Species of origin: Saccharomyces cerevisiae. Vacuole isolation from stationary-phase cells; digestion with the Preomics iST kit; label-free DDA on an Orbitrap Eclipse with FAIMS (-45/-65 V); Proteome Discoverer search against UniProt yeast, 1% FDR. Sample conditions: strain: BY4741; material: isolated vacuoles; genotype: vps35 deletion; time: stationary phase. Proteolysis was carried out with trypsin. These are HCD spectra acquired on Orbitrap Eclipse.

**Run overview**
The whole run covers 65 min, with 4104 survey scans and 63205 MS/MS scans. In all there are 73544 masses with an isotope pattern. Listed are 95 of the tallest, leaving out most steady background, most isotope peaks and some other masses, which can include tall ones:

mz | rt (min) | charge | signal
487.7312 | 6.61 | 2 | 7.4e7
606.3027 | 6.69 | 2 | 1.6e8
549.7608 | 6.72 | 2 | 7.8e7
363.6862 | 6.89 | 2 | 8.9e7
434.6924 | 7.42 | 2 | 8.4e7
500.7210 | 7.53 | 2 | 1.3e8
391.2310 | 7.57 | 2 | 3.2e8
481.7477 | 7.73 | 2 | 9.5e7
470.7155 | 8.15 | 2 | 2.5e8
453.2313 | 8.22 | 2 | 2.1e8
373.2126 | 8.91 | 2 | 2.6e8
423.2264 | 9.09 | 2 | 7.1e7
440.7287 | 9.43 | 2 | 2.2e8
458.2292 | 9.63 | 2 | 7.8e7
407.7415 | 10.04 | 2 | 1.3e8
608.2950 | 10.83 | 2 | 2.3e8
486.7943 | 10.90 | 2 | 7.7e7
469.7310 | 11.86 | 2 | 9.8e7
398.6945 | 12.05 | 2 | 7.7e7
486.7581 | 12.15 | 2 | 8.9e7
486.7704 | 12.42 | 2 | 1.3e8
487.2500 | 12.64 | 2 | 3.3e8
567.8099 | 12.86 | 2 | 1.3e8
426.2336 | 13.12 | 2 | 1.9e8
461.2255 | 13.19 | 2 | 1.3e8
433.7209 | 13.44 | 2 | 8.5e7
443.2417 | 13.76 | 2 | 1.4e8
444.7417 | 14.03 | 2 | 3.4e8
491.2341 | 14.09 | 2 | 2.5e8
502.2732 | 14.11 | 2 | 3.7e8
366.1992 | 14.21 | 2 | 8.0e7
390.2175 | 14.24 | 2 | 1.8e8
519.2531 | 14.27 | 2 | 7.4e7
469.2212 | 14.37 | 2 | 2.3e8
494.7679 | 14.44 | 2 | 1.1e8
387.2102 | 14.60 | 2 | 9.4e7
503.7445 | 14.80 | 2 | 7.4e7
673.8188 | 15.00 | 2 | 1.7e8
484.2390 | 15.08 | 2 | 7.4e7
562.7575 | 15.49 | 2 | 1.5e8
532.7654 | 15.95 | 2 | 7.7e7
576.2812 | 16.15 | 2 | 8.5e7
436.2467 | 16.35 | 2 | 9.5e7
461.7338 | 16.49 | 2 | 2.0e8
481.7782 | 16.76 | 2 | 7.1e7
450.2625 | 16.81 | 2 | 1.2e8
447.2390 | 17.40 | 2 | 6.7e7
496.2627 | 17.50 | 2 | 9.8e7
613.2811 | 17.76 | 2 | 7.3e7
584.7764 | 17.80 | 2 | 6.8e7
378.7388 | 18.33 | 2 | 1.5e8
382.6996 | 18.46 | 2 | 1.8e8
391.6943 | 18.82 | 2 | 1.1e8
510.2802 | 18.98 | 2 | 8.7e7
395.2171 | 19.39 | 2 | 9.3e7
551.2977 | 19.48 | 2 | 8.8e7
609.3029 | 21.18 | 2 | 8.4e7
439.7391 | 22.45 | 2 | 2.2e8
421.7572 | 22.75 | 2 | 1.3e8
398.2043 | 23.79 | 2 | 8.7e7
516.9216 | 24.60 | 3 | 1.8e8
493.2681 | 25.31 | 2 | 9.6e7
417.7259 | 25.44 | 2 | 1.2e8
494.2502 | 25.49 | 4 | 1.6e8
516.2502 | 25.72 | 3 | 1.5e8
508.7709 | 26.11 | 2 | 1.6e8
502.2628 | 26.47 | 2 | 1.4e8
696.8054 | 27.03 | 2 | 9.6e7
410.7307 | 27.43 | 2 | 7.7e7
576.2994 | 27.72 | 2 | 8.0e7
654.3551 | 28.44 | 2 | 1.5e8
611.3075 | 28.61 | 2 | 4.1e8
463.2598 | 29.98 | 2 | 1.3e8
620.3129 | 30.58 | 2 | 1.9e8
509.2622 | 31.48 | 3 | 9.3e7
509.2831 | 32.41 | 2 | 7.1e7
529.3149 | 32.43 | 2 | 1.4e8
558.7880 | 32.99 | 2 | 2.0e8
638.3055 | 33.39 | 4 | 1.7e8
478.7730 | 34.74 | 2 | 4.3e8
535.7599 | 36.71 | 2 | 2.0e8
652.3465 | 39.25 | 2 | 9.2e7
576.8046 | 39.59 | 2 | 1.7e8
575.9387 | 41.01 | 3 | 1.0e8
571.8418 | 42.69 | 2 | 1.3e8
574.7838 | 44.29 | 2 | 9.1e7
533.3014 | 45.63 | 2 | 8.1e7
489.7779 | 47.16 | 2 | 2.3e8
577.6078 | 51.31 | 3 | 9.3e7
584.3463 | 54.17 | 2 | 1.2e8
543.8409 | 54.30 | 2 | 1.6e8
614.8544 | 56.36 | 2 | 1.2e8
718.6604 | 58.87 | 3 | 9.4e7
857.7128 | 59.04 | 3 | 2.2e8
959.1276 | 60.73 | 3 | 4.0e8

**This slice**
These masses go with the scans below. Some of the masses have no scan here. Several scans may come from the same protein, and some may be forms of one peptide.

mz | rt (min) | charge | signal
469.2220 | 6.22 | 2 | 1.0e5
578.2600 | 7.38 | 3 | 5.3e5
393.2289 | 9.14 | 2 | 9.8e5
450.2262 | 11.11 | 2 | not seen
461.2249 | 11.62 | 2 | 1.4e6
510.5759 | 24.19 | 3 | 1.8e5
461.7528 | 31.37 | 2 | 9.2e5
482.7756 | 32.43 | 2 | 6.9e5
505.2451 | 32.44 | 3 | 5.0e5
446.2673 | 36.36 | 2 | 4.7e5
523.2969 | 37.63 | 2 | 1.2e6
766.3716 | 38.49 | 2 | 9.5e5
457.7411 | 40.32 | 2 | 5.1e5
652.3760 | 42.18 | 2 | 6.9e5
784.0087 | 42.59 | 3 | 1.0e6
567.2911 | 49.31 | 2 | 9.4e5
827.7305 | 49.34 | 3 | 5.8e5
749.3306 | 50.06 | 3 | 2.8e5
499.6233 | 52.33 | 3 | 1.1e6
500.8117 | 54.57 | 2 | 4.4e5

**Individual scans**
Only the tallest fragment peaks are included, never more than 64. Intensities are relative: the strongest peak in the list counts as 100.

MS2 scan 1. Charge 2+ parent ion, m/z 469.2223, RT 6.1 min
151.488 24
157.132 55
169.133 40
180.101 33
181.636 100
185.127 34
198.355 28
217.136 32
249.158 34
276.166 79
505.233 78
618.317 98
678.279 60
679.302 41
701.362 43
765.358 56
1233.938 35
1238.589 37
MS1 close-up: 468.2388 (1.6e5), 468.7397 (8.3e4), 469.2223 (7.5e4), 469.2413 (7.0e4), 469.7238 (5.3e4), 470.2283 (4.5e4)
Assignments: 276.166 y2; 505.233 y4; 618.317 y5; 701.362 y6-CH4SO; 765.358 y6
Interpretation: ATM(+15.99)LNDTR
Conf.: very strong, 99%
Other candidates: -

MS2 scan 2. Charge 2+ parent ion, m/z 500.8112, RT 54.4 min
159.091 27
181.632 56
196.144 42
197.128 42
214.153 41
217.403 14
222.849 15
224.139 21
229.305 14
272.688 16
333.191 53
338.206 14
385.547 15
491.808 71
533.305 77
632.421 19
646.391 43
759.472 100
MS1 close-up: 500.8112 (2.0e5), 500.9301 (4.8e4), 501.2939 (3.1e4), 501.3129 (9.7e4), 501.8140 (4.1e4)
Assignments: 159.091 imm W; 214.153 a2; 224.139 b2-H2O; 333.191 y2; 338.206 b3-NH3; 491.808 p-H2O 2+; 533.305 y4; 646.391 y5; 759.472 y6
Interpretation: QILLSLWK
Conf.: very strong, 99%
Other candidates: -

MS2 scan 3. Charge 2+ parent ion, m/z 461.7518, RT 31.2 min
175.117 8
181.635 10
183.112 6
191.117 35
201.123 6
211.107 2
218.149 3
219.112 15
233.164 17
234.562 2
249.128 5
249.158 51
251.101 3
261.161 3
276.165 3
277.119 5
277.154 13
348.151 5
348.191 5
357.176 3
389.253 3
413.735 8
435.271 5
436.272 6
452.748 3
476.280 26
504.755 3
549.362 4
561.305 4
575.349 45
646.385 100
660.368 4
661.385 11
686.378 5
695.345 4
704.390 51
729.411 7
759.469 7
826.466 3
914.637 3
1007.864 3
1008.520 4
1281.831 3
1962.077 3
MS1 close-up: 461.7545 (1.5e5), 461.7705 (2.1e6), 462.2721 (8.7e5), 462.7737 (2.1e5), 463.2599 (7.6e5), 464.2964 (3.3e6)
Assignments: 175.117 y1; 191.117 a2; 219.112 b2; 276.165 y2; 348.151 b3; 389.253 y3; 452.748 p-H2O 2+; 476.280 y4; 575.349 y5; 686.378 y6-H2O; 704.390 y6
Interpretation: AFEVSLTR
Conf.: very strong, 99%
Other candidates: -

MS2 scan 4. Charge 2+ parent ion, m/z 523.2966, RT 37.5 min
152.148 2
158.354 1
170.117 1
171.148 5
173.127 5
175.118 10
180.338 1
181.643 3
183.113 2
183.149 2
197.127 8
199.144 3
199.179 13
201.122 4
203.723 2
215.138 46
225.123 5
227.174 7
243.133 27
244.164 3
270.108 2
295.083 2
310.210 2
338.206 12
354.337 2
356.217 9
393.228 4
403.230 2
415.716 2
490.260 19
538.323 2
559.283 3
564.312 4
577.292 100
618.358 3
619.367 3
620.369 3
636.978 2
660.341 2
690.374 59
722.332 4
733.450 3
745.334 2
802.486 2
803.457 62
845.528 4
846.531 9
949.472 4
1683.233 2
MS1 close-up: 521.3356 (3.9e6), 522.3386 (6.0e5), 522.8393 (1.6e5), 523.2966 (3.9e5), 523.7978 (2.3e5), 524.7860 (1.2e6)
Assignments: 173.127 LS-CO internal; 175.118 y1; 183.113 LS-H2O internal; 199.179 IL-CO internal; 201.122 LS internal; 215.138 a2; 225.123 b2-H2O; 227.174 IL internal; 243.133 b2; 338.206 b3-H2O; 356.217 b3; 393.228 y7-H2O 2+; 403.230 y3; 490.260 y4; 538.323 b5-H2O; 559.283 y5-H2O; 577.292 y5; 690.374 y6; 803.457 y7
Interpretation: EILLSSIDR
Conf.: very strong, 99%
Other candidates: -

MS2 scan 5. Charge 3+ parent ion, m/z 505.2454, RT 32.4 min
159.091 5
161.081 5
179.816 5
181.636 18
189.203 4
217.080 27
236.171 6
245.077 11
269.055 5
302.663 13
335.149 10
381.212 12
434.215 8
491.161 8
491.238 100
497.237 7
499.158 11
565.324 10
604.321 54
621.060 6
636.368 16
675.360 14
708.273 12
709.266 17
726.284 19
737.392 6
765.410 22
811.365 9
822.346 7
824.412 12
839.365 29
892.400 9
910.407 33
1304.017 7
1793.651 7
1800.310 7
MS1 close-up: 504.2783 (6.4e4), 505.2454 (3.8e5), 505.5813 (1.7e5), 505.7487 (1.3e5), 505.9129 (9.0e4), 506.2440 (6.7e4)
Assignments: 302.663 y5 2+; 335.149 y2; 434.215 y3; 491.238 y4; 499.158 HDMD internal; 604.321 y5; 675.360 y6; 708.273 b6-H2O; 709.266 b6-NH3; 726.284 b6; 822.346 b7-NH3; 839.365 b7; 892.400 b8-H2O; 910.407 b8
Interpretation: QVHDMDLAIGVC(+57.02)R
Conf.: very strong, 99%
Other candidates: -

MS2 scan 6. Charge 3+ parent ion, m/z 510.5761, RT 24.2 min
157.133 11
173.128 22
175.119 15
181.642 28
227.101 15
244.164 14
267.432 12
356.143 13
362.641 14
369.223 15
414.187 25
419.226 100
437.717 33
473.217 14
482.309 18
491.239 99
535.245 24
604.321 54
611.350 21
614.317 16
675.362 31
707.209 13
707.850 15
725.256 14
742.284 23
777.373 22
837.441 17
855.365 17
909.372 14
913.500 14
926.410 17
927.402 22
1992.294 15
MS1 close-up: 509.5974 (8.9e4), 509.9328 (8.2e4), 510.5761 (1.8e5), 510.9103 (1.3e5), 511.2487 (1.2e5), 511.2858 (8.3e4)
Relative to scan 5, this peptide measures about 15.99 Da heavier. The peaks in common include scan 5's y4, y5 and y6. Moved by the same mass: that scan's b6 to 742.284, b7 to 855.365, b8 to 926.410.
Assignments: 175.119 y1; 362.641 b6-H2O 2+; 491.239 y4; 604.321 y5; 675.362 y6; 725.256 b6-NH3; 742.284 b6; 855.365 b7; 909.372 b8-NH3; 926.410 b8
Interpretation: QVHDM(+15.99)DLAIGVC(+57.02)R
Conf.: strong, 90%
Other candidates: -
Likely co-fragmented peptide: LAPEEIPPR (2+, m/z 511.29): 369.223 y3; 482.309 y4; 611.350 y5; 837.441 y7

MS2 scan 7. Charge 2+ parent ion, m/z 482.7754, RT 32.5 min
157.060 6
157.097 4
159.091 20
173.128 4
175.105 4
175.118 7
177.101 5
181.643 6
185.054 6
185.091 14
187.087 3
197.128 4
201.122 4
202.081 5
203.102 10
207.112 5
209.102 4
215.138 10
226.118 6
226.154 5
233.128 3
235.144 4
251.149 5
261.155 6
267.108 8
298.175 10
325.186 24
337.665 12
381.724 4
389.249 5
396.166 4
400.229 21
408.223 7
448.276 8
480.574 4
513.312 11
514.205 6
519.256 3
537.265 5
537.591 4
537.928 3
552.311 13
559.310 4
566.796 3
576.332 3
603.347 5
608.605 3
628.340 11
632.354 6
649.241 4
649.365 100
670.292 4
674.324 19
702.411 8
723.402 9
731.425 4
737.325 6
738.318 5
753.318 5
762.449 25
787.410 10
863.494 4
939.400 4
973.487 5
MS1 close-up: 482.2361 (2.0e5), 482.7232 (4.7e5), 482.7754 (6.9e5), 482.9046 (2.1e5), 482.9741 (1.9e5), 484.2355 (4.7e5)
Assignments: 175.105 a2; 175.118 y1; 185.091 b2-H2O; 203.102 b2; 298.175 b3-H2O; 325.186 y5 2+; 381.724 y6 2+; 389.249 y3; 552.311 y4; 649.365 y5; 762.449 y6; 863.494 y7
Interpretation: TTLPYLTR
Conf.: very strong, 99%
Other candidates: -

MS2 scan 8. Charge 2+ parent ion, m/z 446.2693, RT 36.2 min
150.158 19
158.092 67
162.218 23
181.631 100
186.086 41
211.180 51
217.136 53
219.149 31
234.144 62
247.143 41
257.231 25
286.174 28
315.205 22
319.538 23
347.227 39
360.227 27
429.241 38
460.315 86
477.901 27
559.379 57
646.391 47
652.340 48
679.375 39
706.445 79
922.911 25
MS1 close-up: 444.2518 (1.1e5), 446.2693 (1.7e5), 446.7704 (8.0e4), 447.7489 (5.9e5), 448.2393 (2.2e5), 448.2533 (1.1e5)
Assignments: 158.092 a2; 186.086 b2; 234.144 y2; 347.227 y3; 360.227 FVL internal; 460.315 y4; 559.379 y5; 706.445 y6
Interpretation: NAFVLLSK
Conf.: very strong, 99%
Other candidates: -

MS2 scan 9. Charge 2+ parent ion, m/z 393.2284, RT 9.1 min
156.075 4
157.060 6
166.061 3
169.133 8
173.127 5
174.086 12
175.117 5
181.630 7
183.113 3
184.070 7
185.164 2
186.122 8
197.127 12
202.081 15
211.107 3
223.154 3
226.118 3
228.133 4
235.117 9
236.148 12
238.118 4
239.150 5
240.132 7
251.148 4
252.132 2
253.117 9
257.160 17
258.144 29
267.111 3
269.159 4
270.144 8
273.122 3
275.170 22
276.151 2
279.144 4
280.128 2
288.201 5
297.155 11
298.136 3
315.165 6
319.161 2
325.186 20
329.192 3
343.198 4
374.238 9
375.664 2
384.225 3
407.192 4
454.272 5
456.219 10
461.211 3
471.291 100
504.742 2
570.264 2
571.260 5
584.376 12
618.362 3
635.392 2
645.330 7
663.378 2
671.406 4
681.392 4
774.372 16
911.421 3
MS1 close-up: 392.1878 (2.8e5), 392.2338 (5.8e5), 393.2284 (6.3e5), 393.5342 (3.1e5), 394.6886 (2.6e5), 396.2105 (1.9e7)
Assignments: 169.133 PV-CO internal; 174.086 a2; 184.070 b2-H2O; 197.127 PV internal; 202.081 b2; 228.133 VQ internal; 236.148 y4 2+; 257.160 y2-H2O; 258.144 y2-NH3; 275.170 y2; 297.155 b3-H2O; 298.136 b3-NH3; 315.165 b3; 325.186 PVQ internal; 374.238 y3; 384.225 p-H2O 2+; 471.291 y4; 584.376 y5; 671.406 y6
Interpretation: NSIPVQK
Conf.: very strong, 99%
Other candidates: -

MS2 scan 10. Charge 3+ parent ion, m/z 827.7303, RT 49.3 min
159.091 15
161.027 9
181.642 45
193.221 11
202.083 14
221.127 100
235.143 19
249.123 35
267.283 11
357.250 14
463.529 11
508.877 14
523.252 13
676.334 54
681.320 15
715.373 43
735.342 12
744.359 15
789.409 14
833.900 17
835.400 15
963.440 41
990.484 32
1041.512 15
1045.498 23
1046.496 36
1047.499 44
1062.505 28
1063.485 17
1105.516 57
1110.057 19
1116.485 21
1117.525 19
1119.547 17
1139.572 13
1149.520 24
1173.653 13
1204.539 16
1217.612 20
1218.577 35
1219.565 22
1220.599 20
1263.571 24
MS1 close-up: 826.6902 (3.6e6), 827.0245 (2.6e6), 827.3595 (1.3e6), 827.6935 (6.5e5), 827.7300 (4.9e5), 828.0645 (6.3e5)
Assignments: 357.250 y3; 523.252 b9-NH3 2+; 676.334 y6; 789.409 y7; 963.440 b8; 990.484 y9; 1041.512 y10-CH4SO; 1045.498 b9-NH3; 1062.505 b9; 1105.516 y10; 1149.520 b10; 1263.571 b11
Interpretation: KLDFESQDVSNLDSNLGM(+15.99)DPLK
Conf.: strong, 90%
Other candidates: -

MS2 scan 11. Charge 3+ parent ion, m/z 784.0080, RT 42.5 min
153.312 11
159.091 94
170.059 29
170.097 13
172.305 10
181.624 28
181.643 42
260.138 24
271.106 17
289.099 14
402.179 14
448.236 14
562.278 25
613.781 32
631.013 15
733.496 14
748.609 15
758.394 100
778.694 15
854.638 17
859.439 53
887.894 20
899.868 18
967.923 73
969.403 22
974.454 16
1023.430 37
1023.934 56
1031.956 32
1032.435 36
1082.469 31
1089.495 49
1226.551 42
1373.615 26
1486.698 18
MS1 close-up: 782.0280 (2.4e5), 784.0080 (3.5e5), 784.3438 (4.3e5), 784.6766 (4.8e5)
Assignments: 159.091 imm W; 260.138 a2; 402.179 C(+57.02)QL internal; 448.236 y3; 562.278 y4; 613.781 y10 2+; 758.394 y6; 859.439 y7; 887.894 y14 2+; 967.923 y15 2+; 974.454 y8; 1023.430 y16-NH3 2+; 1023.934 y16-NH3 2+ iso1; 1031.956 y16 2+; 1082.469 y17 2+; 1089.495 y9; 1226.551 y10; 1373.615 y11; 1486.698 y12
Interpretation: WTQC(+57.02)C(+57.02)QLFHDDTPVNC(+57.02)LR
Conf.: very strong, 99%
Other candidates: -

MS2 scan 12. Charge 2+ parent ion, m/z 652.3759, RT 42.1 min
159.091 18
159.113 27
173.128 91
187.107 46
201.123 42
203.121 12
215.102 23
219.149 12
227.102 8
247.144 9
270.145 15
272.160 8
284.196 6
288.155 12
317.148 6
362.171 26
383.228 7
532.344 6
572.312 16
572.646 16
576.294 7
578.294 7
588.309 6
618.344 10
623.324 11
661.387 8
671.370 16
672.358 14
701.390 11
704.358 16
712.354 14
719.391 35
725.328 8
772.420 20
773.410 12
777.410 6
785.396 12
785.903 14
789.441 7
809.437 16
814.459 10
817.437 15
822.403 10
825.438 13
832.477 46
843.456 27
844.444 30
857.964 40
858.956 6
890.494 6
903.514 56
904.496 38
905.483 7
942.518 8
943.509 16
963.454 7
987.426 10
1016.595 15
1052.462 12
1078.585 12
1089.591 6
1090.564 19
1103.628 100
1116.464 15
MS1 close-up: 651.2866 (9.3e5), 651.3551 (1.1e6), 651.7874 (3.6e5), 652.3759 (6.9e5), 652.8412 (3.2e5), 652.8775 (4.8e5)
Assignments: 173.128 a2; 201.123 b2; 270.145 b3-H2O; 272.160 SLA internal; 288.155 b3; 383.228 b4-H2O; 618.344 y5; 719.391 y6; 814.459 y7-H2O; 832.477 y7; 903.514 y8; 943.509 b9; 1016.595 y9; 1103.628 y10
Interpretation: TVSLALTEQLTK
Conf.: very strong, 99%
Other candidates: -
Likely co-fragmented peptide: DVFVATPINAEK (2+, m/z 652.35): 215.102 b2; 362.171 b3; 671.370 y6; 772.420 y7; 843.456 b8; 942.518 y9; 1089.591 y10

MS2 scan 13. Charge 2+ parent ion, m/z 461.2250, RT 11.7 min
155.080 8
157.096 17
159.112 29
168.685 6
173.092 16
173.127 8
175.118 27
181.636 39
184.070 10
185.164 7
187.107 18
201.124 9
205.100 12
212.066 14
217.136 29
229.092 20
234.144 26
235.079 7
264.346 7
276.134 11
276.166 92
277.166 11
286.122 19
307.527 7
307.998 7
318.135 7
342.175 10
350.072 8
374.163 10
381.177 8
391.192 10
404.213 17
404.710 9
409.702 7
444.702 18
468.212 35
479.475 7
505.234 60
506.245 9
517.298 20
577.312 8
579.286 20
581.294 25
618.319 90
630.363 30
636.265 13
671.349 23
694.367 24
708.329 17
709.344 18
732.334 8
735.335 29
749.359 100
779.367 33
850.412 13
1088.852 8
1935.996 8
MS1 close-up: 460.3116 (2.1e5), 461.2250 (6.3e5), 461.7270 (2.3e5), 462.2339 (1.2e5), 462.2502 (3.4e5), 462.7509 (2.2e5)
Compared with scan 1, the neutral mass is about 15.99 Da lighter. The peaks in common include that scan's y2, y4 and y5. Moved by the same mass: scan 1's y6 to 749.359.
Assignments: 155.080 b2-H2O; 173.092 b2; 175.118 y1; 276.134 a3; 276.166 y2; 286.122 b3-H2O; 374.163 y3-NH3; 391.192 y3; 505.234 y4; 618.319 y5; 732.334 y6-NH3; 749.359 y6; 850.412 y7
Interpretation: ATMLNDTR
Conf.: very strong, 99%
Other candidates: -
Likely co-fragmented peptide: NNLLSSM(+15.99)K (2+, m/z 461.74): 229.092 b2; 342.175 b3; 381.177 y3; 468.212 y4; 581.294 y5

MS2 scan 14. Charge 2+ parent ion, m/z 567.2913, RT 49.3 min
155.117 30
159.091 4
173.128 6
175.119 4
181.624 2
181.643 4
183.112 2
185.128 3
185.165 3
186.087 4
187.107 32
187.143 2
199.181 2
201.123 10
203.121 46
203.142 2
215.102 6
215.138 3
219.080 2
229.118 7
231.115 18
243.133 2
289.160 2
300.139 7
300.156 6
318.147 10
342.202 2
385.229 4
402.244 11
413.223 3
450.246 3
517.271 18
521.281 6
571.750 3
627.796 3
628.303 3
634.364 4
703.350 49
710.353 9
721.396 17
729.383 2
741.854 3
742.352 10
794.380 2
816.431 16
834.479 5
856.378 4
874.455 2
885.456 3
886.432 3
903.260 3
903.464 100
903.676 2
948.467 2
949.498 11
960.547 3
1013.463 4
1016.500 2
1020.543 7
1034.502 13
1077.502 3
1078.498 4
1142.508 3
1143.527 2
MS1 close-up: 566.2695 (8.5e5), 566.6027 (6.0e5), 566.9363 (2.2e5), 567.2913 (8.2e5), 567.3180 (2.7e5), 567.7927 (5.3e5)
Assignments: 159.091 imm W; 173.128 SL-CO internal; 175.119 y1; 183.112 SL-H2O internal; 201.123 SL internal; 203.121 a2; 219.080 MS internal; 229.118 DL internal; 231.115 b2; 289.160 y2; 300.139 b3-H2O; 318.147 b3; 402.244 y3; 413.223 b4-H2O; 517.271 y4; 703.350 y5; 816.431 y6; 885.456 y7-H2O; 886.432 y7-NH3; 903.464 y7; 1016.500 y8-H2O; 1034.502 y8
Interpretation: VMSLWDLNR
Conf.: very strong, 99%
Other candidates: -

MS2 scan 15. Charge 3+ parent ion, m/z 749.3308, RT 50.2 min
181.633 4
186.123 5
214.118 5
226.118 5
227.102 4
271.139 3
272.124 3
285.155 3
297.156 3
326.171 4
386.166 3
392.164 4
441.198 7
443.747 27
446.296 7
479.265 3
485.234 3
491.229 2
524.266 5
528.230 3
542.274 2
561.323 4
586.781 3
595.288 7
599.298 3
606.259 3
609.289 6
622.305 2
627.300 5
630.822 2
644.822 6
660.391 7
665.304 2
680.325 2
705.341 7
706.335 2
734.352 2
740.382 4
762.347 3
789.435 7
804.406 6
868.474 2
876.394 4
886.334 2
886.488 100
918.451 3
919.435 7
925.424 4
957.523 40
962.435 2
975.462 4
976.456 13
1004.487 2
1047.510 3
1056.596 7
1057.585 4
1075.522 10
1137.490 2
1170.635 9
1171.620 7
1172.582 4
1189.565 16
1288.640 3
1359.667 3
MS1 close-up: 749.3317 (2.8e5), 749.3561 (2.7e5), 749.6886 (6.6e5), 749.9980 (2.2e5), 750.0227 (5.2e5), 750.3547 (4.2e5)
Assignments: 665.304 y5; 925.424 y7; 962.435 b8; 1137.490 y9
Interpretation: DRDYPVESFPDPYPC(+57.02)FNK
Conf.: weak, 60%
Other candidates: -

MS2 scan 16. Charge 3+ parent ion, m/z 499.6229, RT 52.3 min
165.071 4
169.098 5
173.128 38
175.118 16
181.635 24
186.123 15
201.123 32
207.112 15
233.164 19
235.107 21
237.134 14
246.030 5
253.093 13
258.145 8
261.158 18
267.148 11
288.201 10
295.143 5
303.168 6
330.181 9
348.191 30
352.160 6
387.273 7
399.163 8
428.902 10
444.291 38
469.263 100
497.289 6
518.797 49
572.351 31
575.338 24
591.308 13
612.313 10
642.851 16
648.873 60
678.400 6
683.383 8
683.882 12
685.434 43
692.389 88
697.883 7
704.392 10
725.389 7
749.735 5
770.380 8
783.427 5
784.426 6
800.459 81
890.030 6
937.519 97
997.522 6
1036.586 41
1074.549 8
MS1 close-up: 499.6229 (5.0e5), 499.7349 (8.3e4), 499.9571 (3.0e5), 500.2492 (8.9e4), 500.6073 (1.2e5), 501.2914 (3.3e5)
Assignments: 173.128 a2; 175.118 y1; 201.123 b2; 207.112 SF-CO internal; 233.164 FL-CO internal; 235.107 SF internal; 237.134 VH internal; 253.093 HD internal; 261.158 FL internal; 288.201 y2; 330.181 b3-H2O; 348.191 b3; 352.160 VHD internal; 387.273 y3; 444.291 y4; 469.263 y8 2+; 497.289 FLVH internal; 518.797 y9 2+; 572.351 y5; 575.338 y10 2+; 648.873 y11 2+; 683.383 y12-H2O 2+; 683.882 y12-NH3 2+; 685.434 y6; 692.389 y12 2+; 783.427 y7-NH3; 800.459 y7; 937.519 y8; 1036.586 y9
Interpretation: LSFLVHDLQGVIR
Conf.: very strong, 99%
Other candidates: -

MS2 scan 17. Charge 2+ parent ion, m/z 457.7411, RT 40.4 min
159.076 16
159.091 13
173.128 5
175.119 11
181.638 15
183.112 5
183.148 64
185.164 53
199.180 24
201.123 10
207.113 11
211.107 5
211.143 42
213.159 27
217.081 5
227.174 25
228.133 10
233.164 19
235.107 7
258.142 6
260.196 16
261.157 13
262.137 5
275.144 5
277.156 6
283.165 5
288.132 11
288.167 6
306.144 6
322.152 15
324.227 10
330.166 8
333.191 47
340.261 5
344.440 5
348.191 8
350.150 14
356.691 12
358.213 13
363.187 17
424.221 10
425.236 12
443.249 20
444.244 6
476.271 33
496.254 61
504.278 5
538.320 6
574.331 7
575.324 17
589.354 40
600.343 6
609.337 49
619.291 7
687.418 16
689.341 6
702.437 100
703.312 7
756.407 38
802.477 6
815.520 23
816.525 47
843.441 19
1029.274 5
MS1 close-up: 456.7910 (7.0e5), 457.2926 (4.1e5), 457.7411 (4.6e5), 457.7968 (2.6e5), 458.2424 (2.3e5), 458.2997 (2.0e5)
Assignments: 159.076 b2; 159.091 imm W; 288.132 b3-H2O; 306.144 b3; 333.191 y2; 348.191 SFI internal; 424.221 FIY internal; 496.254 y3; 609.337 y4; 756.407 y5; 843.441 y6
Interpretation: ASFIYWK
Conf.: very strong, 99%
Other candidates: -

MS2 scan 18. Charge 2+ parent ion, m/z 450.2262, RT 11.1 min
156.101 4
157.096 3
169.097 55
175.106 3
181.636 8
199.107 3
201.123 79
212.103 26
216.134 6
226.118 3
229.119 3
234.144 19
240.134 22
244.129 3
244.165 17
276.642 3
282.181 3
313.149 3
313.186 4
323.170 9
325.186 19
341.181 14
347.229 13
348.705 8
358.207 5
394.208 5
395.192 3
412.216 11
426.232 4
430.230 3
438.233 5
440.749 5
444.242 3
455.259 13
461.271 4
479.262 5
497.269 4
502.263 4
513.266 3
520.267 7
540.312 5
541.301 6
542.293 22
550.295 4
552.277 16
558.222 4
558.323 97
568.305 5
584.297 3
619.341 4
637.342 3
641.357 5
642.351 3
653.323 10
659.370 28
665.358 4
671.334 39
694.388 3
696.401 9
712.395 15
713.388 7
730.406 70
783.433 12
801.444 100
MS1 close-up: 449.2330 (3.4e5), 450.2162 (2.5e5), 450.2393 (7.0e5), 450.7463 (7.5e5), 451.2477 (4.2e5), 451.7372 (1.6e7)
Assignments: 201.123 a2; 229.119 b2; 244.165 y2; 341.181 y3-NH3; 358.207 y3; 438.233 y4-NH3; 455.259 y4; 542.293 y5; 653.323 y6-H2O; 671.334 y6
Interpretation: DIESPNPK
Conf.: very strong, 99%
Other candidates: -

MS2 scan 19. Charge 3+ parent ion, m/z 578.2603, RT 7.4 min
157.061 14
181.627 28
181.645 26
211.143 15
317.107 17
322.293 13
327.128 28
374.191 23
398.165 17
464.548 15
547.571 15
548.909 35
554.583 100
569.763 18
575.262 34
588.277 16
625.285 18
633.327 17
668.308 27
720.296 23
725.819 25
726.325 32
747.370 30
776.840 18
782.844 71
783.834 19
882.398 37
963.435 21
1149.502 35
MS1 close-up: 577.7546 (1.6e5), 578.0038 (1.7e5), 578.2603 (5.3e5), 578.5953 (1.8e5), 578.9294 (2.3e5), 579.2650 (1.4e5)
Assignments: 317.107 NDS internal; 327.128 PND internal; 374.191 y6 2+; 398.165 b4; 554.583 y15 3+; 575.262 y10 2+; 633.327 y5; 668.308 y12 2+; 725.819 y13 2+; 726.325 y13 2+ iso1; 747.370 y6; 782.844 y14 2+; 963.435 y8; 1149.502 y10
Interpretation: APNDSVGETDNSENRK
Conf.: strong, 90%
Other candidates: -

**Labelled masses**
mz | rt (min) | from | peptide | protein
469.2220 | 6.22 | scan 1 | ATM(+15.99)LNDTR | RAV1
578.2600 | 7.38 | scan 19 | APNDSVGETDNSENRK | RAV1
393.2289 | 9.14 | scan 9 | NSIPVQK | RAV1
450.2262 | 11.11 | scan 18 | DIESPNPK | RAV1
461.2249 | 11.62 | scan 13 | ATMLNDTR | RAV1
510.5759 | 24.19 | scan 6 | QVHDM(+15.99)DLAIGVC(+57.02)R | RAV1
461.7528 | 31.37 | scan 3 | AFEVSLTR | RAV1
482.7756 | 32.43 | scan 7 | TTLPYLTR | RAV1
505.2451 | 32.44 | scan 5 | QVHDMDLAIGVC(+57.02)R | RAV1
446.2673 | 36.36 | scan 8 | NAFVLLSK | RAV1
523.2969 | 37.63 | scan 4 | EILLSSIDR | RAV1
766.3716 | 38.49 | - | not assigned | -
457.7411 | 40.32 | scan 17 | ASFIYWK | RAV1
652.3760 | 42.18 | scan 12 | TVSLALTEQLTK | RAV1
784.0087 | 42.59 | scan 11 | WTQC(+57.02)C(+57.02)QLFHDDTPVNC(+57.02)LR | RAV1
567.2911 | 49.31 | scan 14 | VMSLWDLNR | RAV1
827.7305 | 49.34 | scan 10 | KLDFESQDVSNLDSNLGM(+15.99)DPLK | RAV1
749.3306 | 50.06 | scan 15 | DRDYPVESFPDPYPC(+57.02)FNK (uncertain) | RAV1, if the peptide is right
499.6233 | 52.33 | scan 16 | LSFLVHDLQGVIR | RAV1
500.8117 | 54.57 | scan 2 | QILLSLWK | RAV1

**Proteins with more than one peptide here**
- Scans 1, 2, 3, 4, 5, 6, 7, 8, 9, 10, 11, 12, 13, 14, 16, 17, 18 and 19: 16 peptides of Regulator of V-ATPase in vacuolar membrane protein 1 (RAV1, P47104). These scans cover residues 90-107, 321-328, 345-357, 520-527, 622-630, 790-811, 835-854, 916-924, 980-987, 1018-1025, 1051-1063, 1094-1100, 1201-1207, 1249-1256 and 1309-1324 of its 1357 residues. Scan 15 may belong here too.